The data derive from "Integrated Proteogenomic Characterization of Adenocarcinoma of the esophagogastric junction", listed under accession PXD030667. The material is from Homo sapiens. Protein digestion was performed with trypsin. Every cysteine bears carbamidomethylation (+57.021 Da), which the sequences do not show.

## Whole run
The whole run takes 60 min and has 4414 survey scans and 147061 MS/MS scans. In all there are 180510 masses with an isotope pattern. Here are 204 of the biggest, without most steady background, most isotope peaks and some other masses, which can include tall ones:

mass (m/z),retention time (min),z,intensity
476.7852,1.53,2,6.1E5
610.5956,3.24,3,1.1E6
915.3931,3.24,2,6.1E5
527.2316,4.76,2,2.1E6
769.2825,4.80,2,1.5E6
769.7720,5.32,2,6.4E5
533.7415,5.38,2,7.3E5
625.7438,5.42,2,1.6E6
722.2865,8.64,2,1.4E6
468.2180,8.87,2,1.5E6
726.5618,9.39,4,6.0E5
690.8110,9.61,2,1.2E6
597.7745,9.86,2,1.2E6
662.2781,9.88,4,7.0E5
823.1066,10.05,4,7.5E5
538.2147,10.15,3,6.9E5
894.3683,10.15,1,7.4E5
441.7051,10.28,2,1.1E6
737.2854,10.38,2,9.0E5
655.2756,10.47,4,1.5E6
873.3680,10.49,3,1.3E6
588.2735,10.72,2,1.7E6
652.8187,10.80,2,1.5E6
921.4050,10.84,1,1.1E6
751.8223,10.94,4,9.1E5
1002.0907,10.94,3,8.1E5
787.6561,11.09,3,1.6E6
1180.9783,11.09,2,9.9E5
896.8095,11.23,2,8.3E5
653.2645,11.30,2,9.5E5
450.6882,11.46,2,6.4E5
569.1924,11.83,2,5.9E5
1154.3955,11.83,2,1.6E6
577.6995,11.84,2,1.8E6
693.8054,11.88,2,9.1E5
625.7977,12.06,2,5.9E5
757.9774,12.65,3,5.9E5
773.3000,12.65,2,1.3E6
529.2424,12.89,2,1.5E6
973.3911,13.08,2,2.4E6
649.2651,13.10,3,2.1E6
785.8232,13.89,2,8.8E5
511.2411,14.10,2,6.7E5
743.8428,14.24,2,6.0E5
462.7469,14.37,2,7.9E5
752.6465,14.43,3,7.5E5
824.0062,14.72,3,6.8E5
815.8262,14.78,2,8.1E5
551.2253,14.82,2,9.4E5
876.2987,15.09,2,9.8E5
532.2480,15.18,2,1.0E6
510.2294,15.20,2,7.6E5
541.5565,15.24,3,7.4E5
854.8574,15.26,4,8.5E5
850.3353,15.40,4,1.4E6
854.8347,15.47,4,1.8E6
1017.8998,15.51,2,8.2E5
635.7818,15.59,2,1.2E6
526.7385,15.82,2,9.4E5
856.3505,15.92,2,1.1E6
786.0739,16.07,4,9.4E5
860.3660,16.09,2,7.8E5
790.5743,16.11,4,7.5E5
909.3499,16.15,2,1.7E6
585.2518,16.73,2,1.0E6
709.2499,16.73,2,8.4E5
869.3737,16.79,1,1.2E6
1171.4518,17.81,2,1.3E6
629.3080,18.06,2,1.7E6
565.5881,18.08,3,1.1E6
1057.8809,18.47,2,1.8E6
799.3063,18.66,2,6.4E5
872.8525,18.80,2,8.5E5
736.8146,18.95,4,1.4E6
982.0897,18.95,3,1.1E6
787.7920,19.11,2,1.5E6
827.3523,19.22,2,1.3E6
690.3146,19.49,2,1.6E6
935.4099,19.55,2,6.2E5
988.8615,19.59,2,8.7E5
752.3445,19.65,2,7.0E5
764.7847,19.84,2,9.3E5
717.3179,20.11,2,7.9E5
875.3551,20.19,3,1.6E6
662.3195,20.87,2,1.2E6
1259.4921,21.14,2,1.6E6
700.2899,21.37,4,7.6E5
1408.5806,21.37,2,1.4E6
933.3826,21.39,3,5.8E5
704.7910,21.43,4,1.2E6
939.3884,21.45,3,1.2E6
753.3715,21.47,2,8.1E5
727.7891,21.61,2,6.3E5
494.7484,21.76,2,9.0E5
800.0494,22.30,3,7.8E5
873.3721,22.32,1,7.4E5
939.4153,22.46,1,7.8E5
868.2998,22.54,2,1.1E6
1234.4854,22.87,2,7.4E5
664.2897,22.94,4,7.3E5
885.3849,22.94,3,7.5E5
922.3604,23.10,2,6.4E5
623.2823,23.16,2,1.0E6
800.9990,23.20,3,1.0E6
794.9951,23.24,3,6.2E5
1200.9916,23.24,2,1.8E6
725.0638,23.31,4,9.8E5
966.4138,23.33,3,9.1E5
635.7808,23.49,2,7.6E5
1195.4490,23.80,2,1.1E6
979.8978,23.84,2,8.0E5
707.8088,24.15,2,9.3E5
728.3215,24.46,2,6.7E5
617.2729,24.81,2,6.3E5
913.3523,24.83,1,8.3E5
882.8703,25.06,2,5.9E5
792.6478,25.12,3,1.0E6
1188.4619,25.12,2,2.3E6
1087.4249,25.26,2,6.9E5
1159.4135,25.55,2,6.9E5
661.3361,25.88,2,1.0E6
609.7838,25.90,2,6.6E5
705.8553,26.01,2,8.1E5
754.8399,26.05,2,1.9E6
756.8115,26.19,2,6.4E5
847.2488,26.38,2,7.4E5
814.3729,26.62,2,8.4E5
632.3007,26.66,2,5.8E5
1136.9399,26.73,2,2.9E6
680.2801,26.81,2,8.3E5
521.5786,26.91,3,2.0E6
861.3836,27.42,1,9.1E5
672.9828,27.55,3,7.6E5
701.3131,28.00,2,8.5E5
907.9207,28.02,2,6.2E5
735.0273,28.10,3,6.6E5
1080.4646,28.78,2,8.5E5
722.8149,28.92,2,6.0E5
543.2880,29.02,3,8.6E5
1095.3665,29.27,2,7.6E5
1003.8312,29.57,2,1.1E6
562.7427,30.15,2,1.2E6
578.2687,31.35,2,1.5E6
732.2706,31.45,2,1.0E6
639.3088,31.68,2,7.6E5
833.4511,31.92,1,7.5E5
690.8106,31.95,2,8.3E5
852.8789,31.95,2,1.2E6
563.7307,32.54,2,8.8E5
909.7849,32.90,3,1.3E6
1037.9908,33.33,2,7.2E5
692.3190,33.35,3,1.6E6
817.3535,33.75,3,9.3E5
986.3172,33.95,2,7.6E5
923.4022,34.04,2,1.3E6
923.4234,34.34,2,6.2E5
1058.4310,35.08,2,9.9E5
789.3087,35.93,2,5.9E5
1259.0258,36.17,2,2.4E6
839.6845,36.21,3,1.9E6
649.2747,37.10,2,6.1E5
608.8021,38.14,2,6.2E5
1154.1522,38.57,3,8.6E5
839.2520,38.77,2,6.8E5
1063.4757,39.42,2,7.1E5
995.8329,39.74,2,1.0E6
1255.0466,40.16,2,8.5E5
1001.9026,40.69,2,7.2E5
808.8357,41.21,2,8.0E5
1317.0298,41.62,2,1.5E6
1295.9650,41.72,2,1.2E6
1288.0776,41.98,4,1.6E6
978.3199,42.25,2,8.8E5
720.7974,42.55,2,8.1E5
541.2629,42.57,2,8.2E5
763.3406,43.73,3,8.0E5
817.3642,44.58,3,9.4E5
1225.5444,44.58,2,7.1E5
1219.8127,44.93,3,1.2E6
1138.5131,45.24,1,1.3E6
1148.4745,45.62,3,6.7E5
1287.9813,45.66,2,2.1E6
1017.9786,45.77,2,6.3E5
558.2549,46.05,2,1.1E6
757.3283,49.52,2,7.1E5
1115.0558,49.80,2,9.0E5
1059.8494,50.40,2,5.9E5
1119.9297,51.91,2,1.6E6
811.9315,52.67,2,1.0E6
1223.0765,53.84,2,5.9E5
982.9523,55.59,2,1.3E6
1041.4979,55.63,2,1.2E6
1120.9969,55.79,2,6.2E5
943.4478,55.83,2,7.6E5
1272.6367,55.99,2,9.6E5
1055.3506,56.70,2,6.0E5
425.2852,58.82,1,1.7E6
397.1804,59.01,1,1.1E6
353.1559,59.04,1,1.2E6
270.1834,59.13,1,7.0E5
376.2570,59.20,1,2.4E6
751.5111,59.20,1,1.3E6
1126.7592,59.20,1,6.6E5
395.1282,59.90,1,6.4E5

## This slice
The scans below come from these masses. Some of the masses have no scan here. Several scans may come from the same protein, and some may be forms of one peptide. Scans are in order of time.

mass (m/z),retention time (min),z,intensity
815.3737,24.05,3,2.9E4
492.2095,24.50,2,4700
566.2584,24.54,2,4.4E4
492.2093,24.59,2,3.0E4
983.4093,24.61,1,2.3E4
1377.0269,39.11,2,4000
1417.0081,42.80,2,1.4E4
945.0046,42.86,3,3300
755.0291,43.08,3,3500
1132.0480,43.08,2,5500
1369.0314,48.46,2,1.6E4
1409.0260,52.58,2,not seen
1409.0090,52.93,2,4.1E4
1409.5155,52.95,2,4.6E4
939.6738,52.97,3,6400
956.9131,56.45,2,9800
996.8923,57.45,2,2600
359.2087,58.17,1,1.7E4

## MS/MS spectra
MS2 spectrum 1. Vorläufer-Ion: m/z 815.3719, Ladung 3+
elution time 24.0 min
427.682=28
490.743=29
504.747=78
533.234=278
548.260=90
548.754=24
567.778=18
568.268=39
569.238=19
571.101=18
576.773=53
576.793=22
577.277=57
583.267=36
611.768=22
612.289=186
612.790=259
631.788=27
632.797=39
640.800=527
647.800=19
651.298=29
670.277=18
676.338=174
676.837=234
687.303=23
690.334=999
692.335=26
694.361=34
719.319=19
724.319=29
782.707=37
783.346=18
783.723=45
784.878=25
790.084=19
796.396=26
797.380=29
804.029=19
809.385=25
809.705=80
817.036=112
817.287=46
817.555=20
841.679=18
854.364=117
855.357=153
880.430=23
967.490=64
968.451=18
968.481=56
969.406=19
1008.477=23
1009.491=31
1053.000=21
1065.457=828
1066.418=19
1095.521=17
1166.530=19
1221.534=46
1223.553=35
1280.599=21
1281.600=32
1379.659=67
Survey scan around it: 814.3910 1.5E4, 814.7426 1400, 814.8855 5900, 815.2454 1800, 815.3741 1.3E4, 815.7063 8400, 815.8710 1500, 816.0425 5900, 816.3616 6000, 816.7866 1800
ID: REHASIDAQSGAGVPNPSTSAS[Phospho]PK (moderate, 75%); REHASIDAQSGAGVPNPSTS[Phospho]ASPK (very low, 15%)
Assignments under the best match: 427.68 [y8++] | 504.75 [b9++] | 533.23 [y10++] | 548.26 [b10++] | 569.24 [y5+] | 576.77 [b11++] | 577.28 [b11++ isotope] | 612.29 [b12++] | 612.79 [b12++ isotope] | 631.79 [b13-H2O++] | 640.80 [b13++] | 670.28 [y6+] | 690.33 [b14++] | 694.36 [b6+] | 782.71 [precursor-H3PO4+++] | 809.39 [b7+] | 809.71 [precursor-NH3+++] | 854.36 [y8+] | 880.43 [b8+] | 967.49 [y10-H3PO4+] | 1008.48 [b9+] | 1065.46 [y10+] | 1095.52 [b10+] | 1221.53 [y12+] | 1223.55 [b12+] | 1280.60 [b13+] | 1281.60 [b13+ isotope] | 1379.66 [b14+]

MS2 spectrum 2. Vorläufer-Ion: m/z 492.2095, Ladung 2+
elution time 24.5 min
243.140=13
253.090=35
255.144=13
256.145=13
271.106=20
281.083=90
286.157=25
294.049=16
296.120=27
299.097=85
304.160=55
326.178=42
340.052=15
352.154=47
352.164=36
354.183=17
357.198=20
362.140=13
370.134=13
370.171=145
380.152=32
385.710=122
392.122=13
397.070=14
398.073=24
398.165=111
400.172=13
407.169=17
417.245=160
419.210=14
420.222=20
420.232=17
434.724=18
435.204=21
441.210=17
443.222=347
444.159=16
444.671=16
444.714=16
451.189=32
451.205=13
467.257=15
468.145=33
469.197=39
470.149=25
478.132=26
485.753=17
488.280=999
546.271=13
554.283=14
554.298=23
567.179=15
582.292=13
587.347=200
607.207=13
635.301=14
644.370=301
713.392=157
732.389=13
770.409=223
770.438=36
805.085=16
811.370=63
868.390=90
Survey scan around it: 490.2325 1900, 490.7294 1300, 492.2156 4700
ID: DGINS[Phospho]LER (high, 95%)
Assignments: 304.16 [y2+] | 357.20 [y6-H3PO4++] | 385.71 [y7-H3PO4++] | 417.25 [y3+] | 443.22 [precursor-H3PO4++] | 567.18 [b5+] | 582.29 [b6-H3PO4+] | 713.39 [y6-H3PO4+] | 770.41 [y7-H3PO4+] | 811.37 [y6+] | 868.39 [y7+]

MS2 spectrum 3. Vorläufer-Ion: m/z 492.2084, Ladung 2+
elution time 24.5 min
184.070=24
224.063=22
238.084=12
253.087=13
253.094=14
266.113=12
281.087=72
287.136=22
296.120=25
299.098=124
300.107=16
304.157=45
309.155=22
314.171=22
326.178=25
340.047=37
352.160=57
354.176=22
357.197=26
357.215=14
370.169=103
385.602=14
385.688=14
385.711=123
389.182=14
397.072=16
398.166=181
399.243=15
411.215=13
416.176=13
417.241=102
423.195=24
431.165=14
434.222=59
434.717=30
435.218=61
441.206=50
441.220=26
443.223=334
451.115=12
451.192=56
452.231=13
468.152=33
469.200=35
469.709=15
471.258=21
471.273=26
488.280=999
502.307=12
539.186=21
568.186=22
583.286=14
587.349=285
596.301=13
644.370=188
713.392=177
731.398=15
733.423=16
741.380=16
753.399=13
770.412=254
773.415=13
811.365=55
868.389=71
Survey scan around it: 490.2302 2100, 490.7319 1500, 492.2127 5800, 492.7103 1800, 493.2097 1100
Same precursor as scan 2 and at about the same time. Recurring here: that scan's y2+, y3+, y6+ and y7+.
ID: DGINS[Phospho]LER (high, 95%)
Assignments: 287.14 [y2-NH3+] | 304.16 [y2+] | 357.20 [y6-H3PO4++] | 385.71 [y7-H3PO4++] | 399.24 [y3-H2O+] | 417.24 [y3+] | 443.22 [precursor-H3PO4++] | 469.20 [b5-H3PO4+] | 713.39 [y6-H3PO4+] | 770.41 [y7-H3PO4+] | 811.37 [y6+] | 868.39 [y7+]

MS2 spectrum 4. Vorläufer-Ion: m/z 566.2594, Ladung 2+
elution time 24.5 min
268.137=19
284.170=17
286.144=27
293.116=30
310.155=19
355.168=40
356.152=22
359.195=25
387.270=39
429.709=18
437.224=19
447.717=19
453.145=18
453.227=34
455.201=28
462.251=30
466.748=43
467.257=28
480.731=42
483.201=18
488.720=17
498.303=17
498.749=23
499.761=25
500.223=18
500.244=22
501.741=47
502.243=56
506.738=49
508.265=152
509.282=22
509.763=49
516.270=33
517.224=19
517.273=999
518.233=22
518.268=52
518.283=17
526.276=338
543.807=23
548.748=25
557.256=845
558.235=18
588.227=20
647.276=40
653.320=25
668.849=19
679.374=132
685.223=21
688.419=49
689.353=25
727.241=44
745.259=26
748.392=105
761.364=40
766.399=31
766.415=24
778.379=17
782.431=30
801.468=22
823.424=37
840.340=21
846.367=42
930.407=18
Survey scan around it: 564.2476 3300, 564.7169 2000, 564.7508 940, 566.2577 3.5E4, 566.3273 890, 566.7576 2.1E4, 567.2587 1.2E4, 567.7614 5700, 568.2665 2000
ID: ERS[Phospho]YELVR (very high, 99%)
Assignments: 268.14 [b2-H2O+] | 355.17 [b3-H3PO4+] | 387.27 [y3+] | 453.15 [b3+] | 498.30 [y4-H2O+] | 501.74 [y7++] | 502.24 [y7++ isotope] | 517.27 [precursor-H3PO4++] | 518.23 [b4-H3PO4+] | 557.26 [precursor-H2O++] | 647.28 [b5-H3PO4+] | 679.37 [y5+] | 727.24 [b5-H2O+] | 745.26 [b5+] | 748.39 [y6-H3PO4+] | 840.34 [b6-H2O+] | 846.37 [y6+]

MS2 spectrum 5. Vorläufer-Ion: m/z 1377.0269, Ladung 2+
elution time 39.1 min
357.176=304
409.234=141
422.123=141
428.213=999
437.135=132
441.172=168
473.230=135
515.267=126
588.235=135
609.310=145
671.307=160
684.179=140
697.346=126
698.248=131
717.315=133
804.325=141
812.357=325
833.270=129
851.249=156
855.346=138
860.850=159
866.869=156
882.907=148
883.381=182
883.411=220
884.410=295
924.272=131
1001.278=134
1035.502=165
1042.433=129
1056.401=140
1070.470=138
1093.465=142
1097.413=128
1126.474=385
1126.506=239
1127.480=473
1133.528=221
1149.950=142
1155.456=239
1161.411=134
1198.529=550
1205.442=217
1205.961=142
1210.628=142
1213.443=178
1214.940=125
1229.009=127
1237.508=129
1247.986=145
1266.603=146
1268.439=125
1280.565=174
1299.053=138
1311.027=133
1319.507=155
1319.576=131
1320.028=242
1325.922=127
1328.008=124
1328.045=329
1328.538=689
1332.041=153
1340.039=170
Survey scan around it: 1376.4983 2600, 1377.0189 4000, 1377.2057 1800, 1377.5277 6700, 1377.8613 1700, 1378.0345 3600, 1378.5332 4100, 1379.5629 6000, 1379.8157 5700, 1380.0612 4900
ID: VQEAQDSDSDS[Phospho]EGGAAGGEADM[Oxidation]DFLR (very low, 35%); VQEAQDS[Phospho]DSDSEGGAAGGEADM[Oxidation]DFLR (very low, 30%); VQEAQDSDS[Phospho]DSEGGAAGGEADM[Oxidation]DFLR (very low, 25%)
Assignments under the best match: 357.18 [b3+] | 428.21 [b4+] | 671.31 [b6+] | 697.35 [y5+] | 812.36 [y6+] | 855.35 [b8-H2O+] | 883.41 [y7+] | 1126.47 [y10+] | 1127.48 [y10+ isotope] | 1149.95 [y23-H3PO4++] | 1328.05 [precursor-H3PO4++] | 1328.54 [precursor-H3PO4++ isotope]

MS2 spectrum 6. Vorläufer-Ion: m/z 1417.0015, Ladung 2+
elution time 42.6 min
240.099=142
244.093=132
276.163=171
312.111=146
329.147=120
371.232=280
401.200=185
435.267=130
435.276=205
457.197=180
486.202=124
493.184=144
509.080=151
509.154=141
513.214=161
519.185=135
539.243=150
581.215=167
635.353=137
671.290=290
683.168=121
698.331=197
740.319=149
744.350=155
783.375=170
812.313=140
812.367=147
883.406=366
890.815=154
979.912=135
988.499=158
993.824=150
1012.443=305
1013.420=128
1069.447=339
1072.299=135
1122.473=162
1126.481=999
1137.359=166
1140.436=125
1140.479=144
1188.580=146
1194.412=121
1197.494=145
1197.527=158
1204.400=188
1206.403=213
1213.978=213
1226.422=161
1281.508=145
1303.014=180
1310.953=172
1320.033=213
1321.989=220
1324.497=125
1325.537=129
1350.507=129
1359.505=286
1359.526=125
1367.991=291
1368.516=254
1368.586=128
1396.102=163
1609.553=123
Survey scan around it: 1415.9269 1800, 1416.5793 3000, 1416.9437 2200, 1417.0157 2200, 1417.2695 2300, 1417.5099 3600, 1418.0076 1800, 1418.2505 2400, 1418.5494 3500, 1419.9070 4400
ID: VQEAQDS[Phospho]DS[Phospho]DSEGGAAGGEADM[Oxidation]DFLR (very low, 35%); VQEAQDS[Phospho]DSDS[Phospho]EGGAAGGEADM[Oxidation]DFLR (very low, 30%); VQEAQDSDS[Phospho]DS[Phospho]EGGAAGGEADM[Oxidation]DFLR (very low, 25%)
Assignments under the best match: 244.09 [internal EGG] | 329.15 [internal QEA] | 435.27 [y3+] | 539.24 [b5-NH3+] | 671.29 [b6+] | 740.32 [b7-H3PO4+] | 812.37 [y6+] | 883.41 [y7+] | 1012.44 [y8+] | 1069.45 [y9+] | 1126.48 [y10+] | 1137.36 [b10-H3PO4+] | 1194.41 [y22-H2O++] | 1197.53 [y11+] | 1609.55 [b16-H3PO4+]

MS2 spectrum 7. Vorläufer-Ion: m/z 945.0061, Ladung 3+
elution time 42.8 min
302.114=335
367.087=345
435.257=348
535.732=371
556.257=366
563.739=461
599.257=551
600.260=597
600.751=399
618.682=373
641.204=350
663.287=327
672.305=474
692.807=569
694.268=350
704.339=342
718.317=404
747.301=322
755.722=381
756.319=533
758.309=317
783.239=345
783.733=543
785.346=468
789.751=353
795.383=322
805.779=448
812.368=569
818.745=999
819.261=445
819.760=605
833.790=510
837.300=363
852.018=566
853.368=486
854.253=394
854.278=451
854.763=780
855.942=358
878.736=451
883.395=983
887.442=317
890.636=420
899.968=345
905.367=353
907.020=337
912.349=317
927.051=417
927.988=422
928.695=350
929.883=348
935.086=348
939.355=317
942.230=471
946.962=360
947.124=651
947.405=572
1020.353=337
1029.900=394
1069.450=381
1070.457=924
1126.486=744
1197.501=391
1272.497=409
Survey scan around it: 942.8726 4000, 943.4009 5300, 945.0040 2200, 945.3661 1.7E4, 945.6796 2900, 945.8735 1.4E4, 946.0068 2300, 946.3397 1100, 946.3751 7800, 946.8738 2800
ID: VQEAQDS[Phospho]DSDS[Phospho]EGGAAGGEADM[Oxidation]DFLR (very low, 35%); VQEAQDSDS[Phospho]DS[Phospho]EGGAAGGEADM[Oxidation]DFLR (very low, 25%); VQEAQDS[Phospho]DS[Phospho]DSEGGAAGGEADM[Oxidation]DFLR (very low, 25%)
Assignments under the best match: 563.74 [y10++] | 599.26 [y11++] | 663.29 [y13++] | 747.30 [y15-H2O++] | 756.32 [y15++] | 883.40 [y7+] | 912.35 [precursor-H3PO4+++] | 1069.45 [y9+] | 1126.49 [y10+] | 1197.50 [y11+]

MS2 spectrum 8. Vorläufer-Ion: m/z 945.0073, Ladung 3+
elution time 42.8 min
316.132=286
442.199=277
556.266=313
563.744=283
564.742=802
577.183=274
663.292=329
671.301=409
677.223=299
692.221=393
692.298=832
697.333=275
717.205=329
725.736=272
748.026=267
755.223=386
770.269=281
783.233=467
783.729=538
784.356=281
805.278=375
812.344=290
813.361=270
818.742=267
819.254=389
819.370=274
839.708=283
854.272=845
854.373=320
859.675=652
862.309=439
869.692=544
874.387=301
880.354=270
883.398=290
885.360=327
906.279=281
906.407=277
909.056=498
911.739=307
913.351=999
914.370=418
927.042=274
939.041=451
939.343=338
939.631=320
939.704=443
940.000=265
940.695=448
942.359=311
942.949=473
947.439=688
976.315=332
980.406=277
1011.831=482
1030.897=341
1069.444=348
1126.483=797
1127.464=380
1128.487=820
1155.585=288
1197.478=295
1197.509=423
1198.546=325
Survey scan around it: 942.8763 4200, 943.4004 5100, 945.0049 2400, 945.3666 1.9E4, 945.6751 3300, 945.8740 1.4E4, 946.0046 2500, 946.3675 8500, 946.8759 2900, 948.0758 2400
ID: VQEAQDSDS[Phospho]DS[Phospho]EGGAAGGEADM[Oxidation]DFLR (low, 50%); VQEAQDS[Phospho]DSDS[Phospho]EGGAAGGEADM[Oxidation]DFLR (very low, 25%); VQEAQDS[Phospho]DS[Phospho]DSEGGAAGGEADM[Oxidation]DFLR (very low, 15%)
Assignments under the best match: 442.20 [y7++] | 556.27 [b5+] | 563.74 [y10++] | 663.29 [y13++] | 671.30 [b6+] | 697.33 [y5+] | 812.34 [y6+] | 883.40 [y7+] | 939.34 [precursor-NH3+++] | 1069.44 [y9+] | 1126.48 [y10+] | 1197.51 [y11+]

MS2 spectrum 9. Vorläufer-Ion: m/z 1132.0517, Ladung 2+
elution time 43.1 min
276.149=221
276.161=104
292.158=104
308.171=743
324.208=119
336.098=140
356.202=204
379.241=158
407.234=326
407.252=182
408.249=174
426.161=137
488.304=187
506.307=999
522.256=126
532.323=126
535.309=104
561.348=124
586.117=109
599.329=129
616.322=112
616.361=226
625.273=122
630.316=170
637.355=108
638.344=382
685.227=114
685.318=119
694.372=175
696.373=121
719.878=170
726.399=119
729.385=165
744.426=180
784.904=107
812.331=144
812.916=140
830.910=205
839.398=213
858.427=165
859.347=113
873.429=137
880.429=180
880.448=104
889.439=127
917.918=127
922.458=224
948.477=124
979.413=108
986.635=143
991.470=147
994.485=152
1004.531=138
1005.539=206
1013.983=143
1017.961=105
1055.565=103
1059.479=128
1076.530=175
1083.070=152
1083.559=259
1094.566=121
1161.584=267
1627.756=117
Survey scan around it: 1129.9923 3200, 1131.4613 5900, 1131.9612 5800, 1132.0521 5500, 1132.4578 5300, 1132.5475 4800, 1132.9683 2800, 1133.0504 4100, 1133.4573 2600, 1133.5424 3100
ID: LGHVVMGNNAVS[Phospho]PYQQVIEK (very high, 99%)
Assignments: 276.16 [y2+] | 308.17 [b3+] | 407.23 [b4+] | 488.30 [y4+] | 506.31 [b5+] | 599.33 [y5-NH3+] | 616.36 [y5+] | 637.36 [b6+] | 694.37 [b7+] | 744.43 [y6+] | 839.40 [b16-H3PO4++] | 922.46 [b9+] | 994.49 [b18++] | 1004.53 [y8+] | 1083.07 [precursor-H3PO4++] | 1161.58 [b12-H3PO4+]

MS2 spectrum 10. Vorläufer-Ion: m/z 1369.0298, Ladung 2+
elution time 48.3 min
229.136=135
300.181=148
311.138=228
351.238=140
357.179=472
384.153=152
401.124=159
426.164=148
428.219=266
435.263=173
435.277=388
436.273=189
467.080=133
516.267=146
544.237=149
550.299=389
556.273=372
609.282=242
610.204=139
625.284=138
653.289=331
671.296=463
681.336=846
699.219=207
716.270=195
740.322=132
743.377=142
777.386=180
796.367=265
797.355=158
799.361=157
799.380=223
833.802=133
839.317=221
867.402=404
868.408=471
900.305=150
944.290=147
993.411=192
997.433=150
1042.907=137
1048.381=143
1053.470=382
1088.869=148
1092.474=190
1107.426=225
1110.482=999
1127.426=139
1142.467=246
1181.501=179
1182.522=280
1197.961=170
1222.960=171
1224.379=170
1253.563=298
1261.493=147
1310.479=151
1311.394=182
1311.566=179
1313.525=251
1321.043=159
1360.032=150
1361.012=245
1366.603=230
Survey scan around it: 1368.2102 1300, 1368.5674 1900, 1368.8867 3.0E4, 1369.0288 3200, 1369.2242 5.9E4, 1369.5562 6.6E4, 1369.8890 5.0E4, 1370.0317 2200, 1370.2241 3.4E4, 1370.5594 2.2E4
ID: VQEAQDSDSDS[Phospho]EGGAAGGEADMDFLR (very low, 30%); VQEAQDS[Phospho]DSDSEGGAAGGEADMDFLR (very low, 30%); VQEAQDSDS[Phospho]DSEGGAAGGEADMDFLR (very low, 30%)
Assignments under the best match: 357.18 [b3+] | 428.22 [b4+] | 435.28 [y3+] | 550.30 [y4+] | 556.27 [b5+] | 653.29 [b6-H2O+] | 671.30 [b6+] | 681.34 [y5+] | 740.32 [b7-H2O+] | 796.37 [y6+] | 867.40 [y7+] | 1053.47 [y9+] | 1092.47 [y10-H2O+] | 1110.48 [y10+] | 1310.48 [y25-H2O++] | 1360.03 [precursor-H2O++] | 1366.60 [y14+]

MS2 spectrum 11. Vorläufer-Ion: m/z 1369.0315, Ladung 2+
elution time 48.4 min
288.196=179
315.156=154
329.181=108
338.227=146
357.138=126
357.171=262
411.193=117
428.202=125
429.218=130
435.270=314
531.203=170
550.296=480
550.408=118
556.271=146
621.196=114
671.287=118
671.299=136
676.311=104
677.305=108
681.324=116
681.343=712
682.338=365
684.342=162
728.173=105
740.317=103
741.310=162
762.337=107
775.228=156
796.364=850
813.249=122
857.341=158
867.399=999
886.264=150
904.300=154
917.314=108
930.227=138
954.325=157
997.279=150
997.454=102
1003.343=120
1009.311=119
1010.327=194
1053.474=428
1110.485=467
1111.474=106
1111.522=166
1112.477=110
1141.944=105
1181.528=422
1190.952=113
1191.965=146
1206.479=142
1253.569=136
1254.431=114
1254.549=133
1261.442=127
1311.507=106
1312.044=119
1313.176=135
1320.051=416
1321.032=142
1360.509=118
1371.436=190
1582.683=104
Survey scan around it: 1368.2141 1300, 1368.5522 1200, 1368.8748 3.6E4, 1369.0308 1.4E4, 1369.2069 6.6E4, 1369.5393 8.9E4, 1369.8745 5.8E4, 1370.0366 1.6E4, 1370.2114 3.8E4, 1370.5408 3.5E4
ID: VQEAQDSDS[Phospho]DSEGGAAGGEADMDFLR (low, 45%); VQEAQDS[Phospho]DSDSEGGAAGGEADMDFLR (low, 45%); VQEAQDSDSDS[Phospho]EGGAAGGEADMDFLR (very low, 5%)
Assignments under the best match: 329.18 [a3+] | 357.17 [b3+] | 411.19 [b4-NH3+] | 435.27 [y3+] | 550.30 [y4+] | 556.27 [b5+] | 671.30 [b6+] | 681.34 [y5+] | 740.32 [b7-H2O+] | 741.31 [b7-NH3+] | 796.36 [y6+] | 867.40 [y7+] | 1053.47 [y9+] | 1110.49 [y10+] | 1141.94 [y23-H3PO4++] | 1181.53 [y11+] | 1190.95 [y23++] | 1206.48 [y24-H3PO4++] | 1320.05 [precursor-H3PO4++] | 1360.51 [precursor-NH3++] | 1371.44 [b12+] | 1582.68 [y16+]

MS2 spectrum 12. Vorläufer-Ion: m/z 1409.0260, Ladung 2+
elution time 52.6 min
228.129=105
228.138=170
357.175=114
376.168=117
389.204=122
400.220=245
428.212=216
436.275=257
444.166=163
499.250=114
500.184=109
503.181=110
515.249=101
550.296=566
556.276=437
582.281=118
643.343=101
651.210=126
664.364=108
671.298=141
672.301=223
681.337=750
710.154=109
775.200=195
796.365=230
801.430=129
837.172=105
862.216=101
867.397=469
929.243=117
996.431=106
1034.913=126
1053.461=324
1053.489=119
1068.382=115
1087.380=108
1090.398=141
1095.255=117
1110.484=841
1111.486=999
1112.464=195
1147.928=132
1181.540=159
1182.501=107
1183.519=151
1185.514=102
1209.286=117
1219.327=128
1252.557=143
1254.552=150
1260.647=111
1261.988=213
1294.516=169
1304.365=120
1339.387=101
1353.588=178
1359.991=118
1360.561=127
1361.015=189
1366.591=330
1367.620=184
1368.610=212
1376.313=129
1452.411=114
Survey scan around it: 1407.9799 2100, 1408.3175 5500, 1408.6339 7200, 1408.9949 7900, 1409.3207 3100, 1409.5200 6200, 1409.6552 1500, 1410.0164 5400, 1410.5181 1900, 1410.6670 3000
ID: VQEAQDSDS[Phospho]DS[Phospho]EGGAAGGEADMDFLR (very low, 35%); VQEAQDS[Phospho]DS[Phospho]DSEGGAAGGEADMDFLR (very low, 35%); VQEAQDS[Phospho]DSDS[Phospho]EGGAAGGEADMDFLR (very low, 30%)
Assignments under the best match: 228.14 [b2+] | 357.18 [b3+] | 400.22 [a4+] | 428.21 [b4+] | 550.30 [y4+] | 556.28 [b5+] | 671.30 [b6+] | 681.34 [y5+] | 796.37 [y6+] | 867.40 [y7+] | 996.43 [y8+] | 1053.46 [y9+] | 1110.48 [y10+] | 1111.49 [y10+ isotope] | 1252.56 [y12+] | 1304.37 [b11-H2O+] | 1366.59 [y14+]

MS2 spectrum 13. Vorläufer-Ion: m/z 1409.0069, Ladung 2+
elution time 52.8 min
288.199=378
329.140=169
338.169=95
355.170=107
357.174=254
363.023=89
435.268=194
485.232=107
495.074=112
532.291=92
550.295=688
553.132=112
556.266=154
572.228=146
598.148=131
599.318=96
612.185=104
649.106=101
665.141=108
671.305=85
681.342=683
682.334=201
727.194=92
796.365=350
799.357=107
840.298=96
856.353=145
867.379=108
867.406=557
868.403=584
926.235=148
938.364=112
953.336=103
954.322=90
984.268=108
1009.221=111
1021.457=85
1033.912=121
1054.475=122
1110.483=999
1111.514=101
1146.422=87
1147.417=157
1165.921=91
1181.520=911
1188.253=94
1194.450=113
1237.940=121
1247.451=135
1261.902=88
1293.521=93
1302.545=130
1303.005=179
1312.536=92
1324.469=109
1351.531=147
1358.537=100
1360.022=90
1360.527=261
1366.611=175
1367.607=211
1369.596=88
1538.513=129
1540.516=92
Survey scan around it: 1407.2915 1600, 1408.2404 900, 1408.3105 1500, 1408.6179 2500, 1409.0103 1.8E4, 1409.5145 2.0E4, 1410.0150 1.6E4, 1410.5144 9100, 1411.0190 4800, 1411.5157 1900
ID: VQEAQDS[Phospho]DSDS[Phospho]EGGAAGGEADMDFLR (low, 40%); VQEAQDSDS[Phospho]DS[Phospho]EGGAAGGEADMDFLR (very low, 30%); VQEAQDS[Phospho]DS[Phospho]DSEGGAAGGEADMDFLR (very low, 30%)
Assignments under the best match: 288.20 [y2+] | 357.17 [b3+] | 435.27 [y3+] | 532.29 [y4-H2O+] | 550.30 [y4+] | 556.27 [b5+] | 671.31 [b6+] | 681.34 [y5+] | 796.37 [y6+] | 867.41 [y7+] | 868.40 [y7+ isotope] | 953.34 [b8+] | 1110.48 [y10+] | 1146.42 [y22-H3PO4++] | 1181.52 [y11+] | 1360.02 [precursor-H3PO4++] | 1360.53 [precursor-H3PO4++ isotope] | 1366.61 [y14+] | 1367.61 [y14+ isotope] | 1538.51 [b15-H3PO4+]

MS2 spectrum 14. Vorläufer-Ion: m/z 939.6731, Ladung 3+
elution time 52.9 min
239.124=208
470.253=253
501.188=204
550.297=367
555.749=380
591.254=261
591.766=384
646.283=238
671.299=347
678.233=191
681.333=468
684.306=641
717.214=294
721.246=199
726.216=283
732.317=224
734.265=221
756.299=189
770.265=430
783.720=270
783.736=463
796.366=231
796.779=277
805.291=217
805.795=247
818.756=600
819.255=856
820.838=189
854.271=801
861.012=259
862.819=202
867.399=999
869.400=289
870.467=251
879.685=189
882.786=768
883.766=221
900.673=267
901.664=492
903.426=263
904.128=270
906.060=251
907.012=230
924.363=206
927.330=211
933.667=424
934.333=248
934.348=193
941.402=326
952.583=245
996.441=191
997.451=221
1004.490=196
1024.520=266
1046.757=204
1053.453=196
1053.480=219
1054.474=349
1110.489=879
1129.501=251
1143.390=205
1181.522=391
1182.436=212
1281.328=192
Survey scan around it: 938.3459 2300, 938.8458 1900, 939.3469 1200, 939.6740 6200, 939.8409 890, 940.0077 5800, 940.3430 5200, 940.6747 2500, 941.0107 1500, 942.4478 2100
ID: VQEAQDSDS[Phospho]DS[Phospho]EGGAAGGEADMDFLR (low, 40%); VQEAQDS[Phospho]DSDS[Phospho]EGGAAGGEADMDFLR (very low, 30%); VQEAQDS[Phospho]DS[Phospho]DSEGGAAGGEADMDFLR (very low, 20%)
Assignments under the best match: 550.30 [y4+] | 555.75 [y10++] | 646.28 [y13-H2O++] | 671.30 [b6+] | 681.33 [y5+] | 796.37 [y6+] | 867.40 [y7+] | 907.01 [precursor-H3PO4+++] | 933.67 [precursor-H2O+++] | 996.44 [y8+] | 997.45 [y8+ isotope] | 1053.48 [y9+] | 1110.49 [y10+] | 1181.52 [y11+]

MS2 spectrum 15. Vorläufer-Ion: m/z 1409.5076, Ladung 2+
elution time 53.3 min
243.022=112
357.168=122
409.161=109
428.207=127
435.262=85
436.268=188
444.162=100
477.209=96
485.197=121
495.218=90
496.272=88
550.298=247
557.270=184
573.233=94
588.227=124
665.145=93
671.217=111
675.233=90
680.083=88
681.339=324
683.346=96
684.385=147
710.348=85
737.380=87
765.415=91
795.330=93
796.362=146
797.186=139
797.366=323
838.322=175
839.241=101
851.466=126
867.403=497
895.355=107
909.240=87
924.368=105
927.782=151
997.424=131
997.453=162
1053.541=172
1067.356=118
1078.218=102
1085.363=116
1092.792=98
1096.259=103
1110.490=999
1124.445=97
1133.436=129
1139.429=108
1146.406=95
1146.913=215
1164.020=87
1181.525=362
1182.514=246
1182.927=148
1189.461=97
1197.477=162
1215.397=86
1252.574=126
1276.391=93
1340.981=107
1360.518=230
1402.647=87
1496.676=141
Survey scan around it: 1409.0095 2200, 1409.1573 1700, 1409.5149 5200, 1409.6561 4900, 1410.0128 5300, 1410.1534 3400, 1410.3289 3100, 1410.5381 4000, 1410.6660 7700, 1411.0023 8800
ID: VQEAQDSDS[Phospho]DS[Phospho]EGGAAGGEADMDFLR selected as M+1 (very low, 30%); VQEAQDS[Phospho]DSDS[Phospho]EGGAAGGEADMDFLR selected as M+1 (very low, 30%); VQEAQDS[Phospho]DS[Phospho]DSEGGAAGGEADMDFLR selected as M+1 (very low, 25%); something else (very low, 15%)
Assignments under the best match: 550.30 [y4+] | 681.34 [y5+] | 796.36 [y6+] | 797.37 [y6+ isotope] | 867.40 [y7+] | 1110.49 [y10+] | 1181.53 [y11+]

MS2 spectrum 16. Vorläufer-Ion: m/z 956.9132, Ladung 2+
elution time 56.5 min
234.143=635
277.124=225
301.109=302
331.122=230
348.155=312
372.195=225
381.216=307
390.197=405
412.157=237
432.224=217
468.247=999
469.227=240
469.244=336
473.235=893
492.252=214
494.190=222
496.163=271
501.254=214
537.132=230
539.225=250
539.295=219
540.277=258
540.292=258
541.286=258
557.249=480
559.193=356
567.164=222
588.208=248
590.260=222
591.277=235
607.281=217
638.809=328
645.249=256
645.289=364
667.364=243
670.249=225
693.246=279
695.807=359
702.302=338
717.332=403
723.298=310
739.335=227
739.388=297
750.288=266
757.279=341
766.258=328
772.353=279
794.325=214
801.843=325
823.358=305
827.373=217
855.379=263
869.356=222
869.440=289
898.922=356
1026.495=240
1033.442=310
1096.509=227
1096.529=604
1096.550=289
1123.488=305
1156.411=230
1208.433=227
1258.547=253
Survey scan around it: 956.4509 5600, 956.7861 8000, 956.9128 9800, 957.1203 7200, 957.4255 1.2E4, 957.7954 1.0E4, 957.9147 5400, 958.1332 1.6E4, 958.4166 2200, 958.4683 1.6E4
ID: [Acetyl]-SFLT[Phospho]NDASSESIASFSK (very low, 30%); [Acetyl]-SFLTNDAS[Phospho]SESIASFSK (very low, 30%); [Acetyl]-SFLTNDASS[Phospho]ESIASFSK (very low, 20%); [Acetyl]-S[Phospho]FLTNDASSESIASFSK (very low, 5%)
Assignments under the best match: 234.14 [y2+] | 372.20 [b3-H2O+] | 381.22 [y3+] | 390.20 [b3+] | 468.25 [y4+] | 469.23 [y9-H2O++] | 473.24 [b4-H3PO4+] | 702.30 [b6-H3PO4+] | 739.39 [y7+] | 1096.51 [y11-NH3+] | 1156.41 [b10-H2O+]

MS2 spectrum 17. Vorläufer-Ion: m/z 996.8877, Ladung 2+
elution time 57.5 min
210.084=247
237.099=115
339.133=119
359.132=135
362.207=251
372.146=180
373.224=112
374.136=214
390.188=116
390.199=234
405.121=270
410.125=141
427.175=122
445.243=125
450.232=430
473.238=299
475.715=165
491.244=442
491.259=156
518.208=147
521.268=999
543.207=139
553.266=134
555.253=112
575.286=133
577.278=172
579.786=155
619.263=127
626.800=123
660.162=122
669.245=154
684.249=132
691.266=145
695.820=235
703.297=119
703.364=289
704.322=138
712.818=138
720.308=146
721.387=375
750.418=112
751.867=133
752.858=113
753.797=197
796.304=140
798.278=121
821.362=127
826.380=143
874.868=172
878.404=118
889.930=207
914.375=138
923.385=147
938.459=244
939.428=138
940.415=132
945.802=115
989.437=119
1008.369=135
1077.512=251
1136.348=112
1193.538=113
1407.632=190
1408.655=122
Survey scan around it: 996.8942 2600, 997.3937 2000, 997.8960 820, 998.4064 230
ID: [Acetyl]-SFLTNDASS[Phospho]ESIASFS[Phospho]K (very low, 35%); [Acetyl]-SFLTNDAS[Phospho]SESIASFS[Phospho]K (very low, 30%); [Acetyl]-SFLTNDASS[Phospho]ESIAS[Phospho]FSK (very low, 10%); [Acetyl]-SFLTNDAS[Phospho]SESIAS[Phospho]FSK (very low, 10%)
Assignments under the best match: 362.21 [a3+] | 390.20 [b3+] | 450.23 [y4-H3PO4+] | 473.24 [b4-H2O+] | 491.24 [b4+] | 521.27 [y5-H3PO4+] | 703.30 [b6-NH3+] | 720.31 [b6+] | 721.39 [y7-H3PO4+] | 878.40 [b8+] | 923.39 [y16-H2O++]

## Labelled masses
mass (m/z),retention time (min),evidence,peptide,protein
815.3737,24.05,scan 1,REHASIDAQSGAGVPNPSTSAS[Phospho]PK (site uncertain),SIRT2
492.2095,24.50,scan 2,DGINS[Phospho]LER,KDM5B
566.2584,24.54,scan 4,ERS[Phospho]YELVR,KDM5B
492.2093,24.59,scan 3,DGINS[Phospho]LER,KDM5B
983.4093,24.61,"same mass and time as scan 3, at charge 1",DGINS[Phospho]LER,KDM5B
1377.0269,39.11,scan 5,VQEAQDSDSDS[Phospho]EGGAAGGEADM[Oxidation]DFLR (site uncertain),SIRT2
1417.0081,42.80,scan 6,VQEAQDS[Phospho]DS[Phospho]DSEGGAAGGEADM[Oxidation]DFLR (site uncertain),SIRT2
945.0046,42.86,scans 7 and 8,VQEAQDSDS[Phospho]DS[Phospho]EGGAAGGEADM[Oxidation]DFLR (site uncertain),SIRT2
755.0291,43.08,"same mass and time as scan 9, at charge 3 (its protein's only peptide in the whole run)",LGHVVMGNNAVS[Phospho]PYQQVIEK,EIF3E (rests on one peptide)
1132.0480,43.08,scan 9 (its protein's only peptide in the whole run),LGHVVMGNNAVS[Phospho]PYQQVIEK,EIF3E (rests on one peptide)
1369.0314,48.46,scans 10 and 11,VQEAQDSDS[Phospho]DSEGGAAGGEADMDFLR (site uncertain),SIRT2
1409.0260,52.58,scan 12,VQEAQDSDS[Phospho]DS[Phospho]EGGAAGGEADMDFLR (site uncertain),SIRT2
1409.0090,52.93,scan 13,VQEAQDS[Phospho]DSDS[Phospho]EGGAAGGEADMDFLR (site uncertain),SIRT2
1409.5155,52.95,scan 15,VQEAQDSDS[Phospho]DS[Phospho]EGGAAGGEADMDFLR selected as M+1 (site uncertain),SIRT2
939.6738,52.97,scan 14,VQEAQDSDS[Phospho]DS[Phospho]EGGAAGGEADMDFLR (site uncertain),SIRT2
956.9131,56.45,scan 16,[Acetyl]-SFLT[Phospho]NDASSESIASFSK (site uncertain),STRADA
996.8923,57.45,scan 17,[Acetyl]-SFLTNDASS[Phospho]ESIASFS[Phospho]K (site uncertain),STRADA
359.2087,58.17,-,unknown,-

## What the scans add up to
- Scans 1, 5, 6, 7, 8, 10, 11, 12, 13, 14 and 15: 2 peptides of NAD-dependent protein deacetylase sirtuin-2 (SIRT2, Q8IXJ6). These scans cover residues 17-42 and 347-370 of its 389 residues.
- Scans 2, 3 and 4: 2 peptides of Lysine-specific demethylase 5B (KDM5B, Q9UGL1). These scans cover residues 1401-1408 and 1454-1461 of its 1544 residues.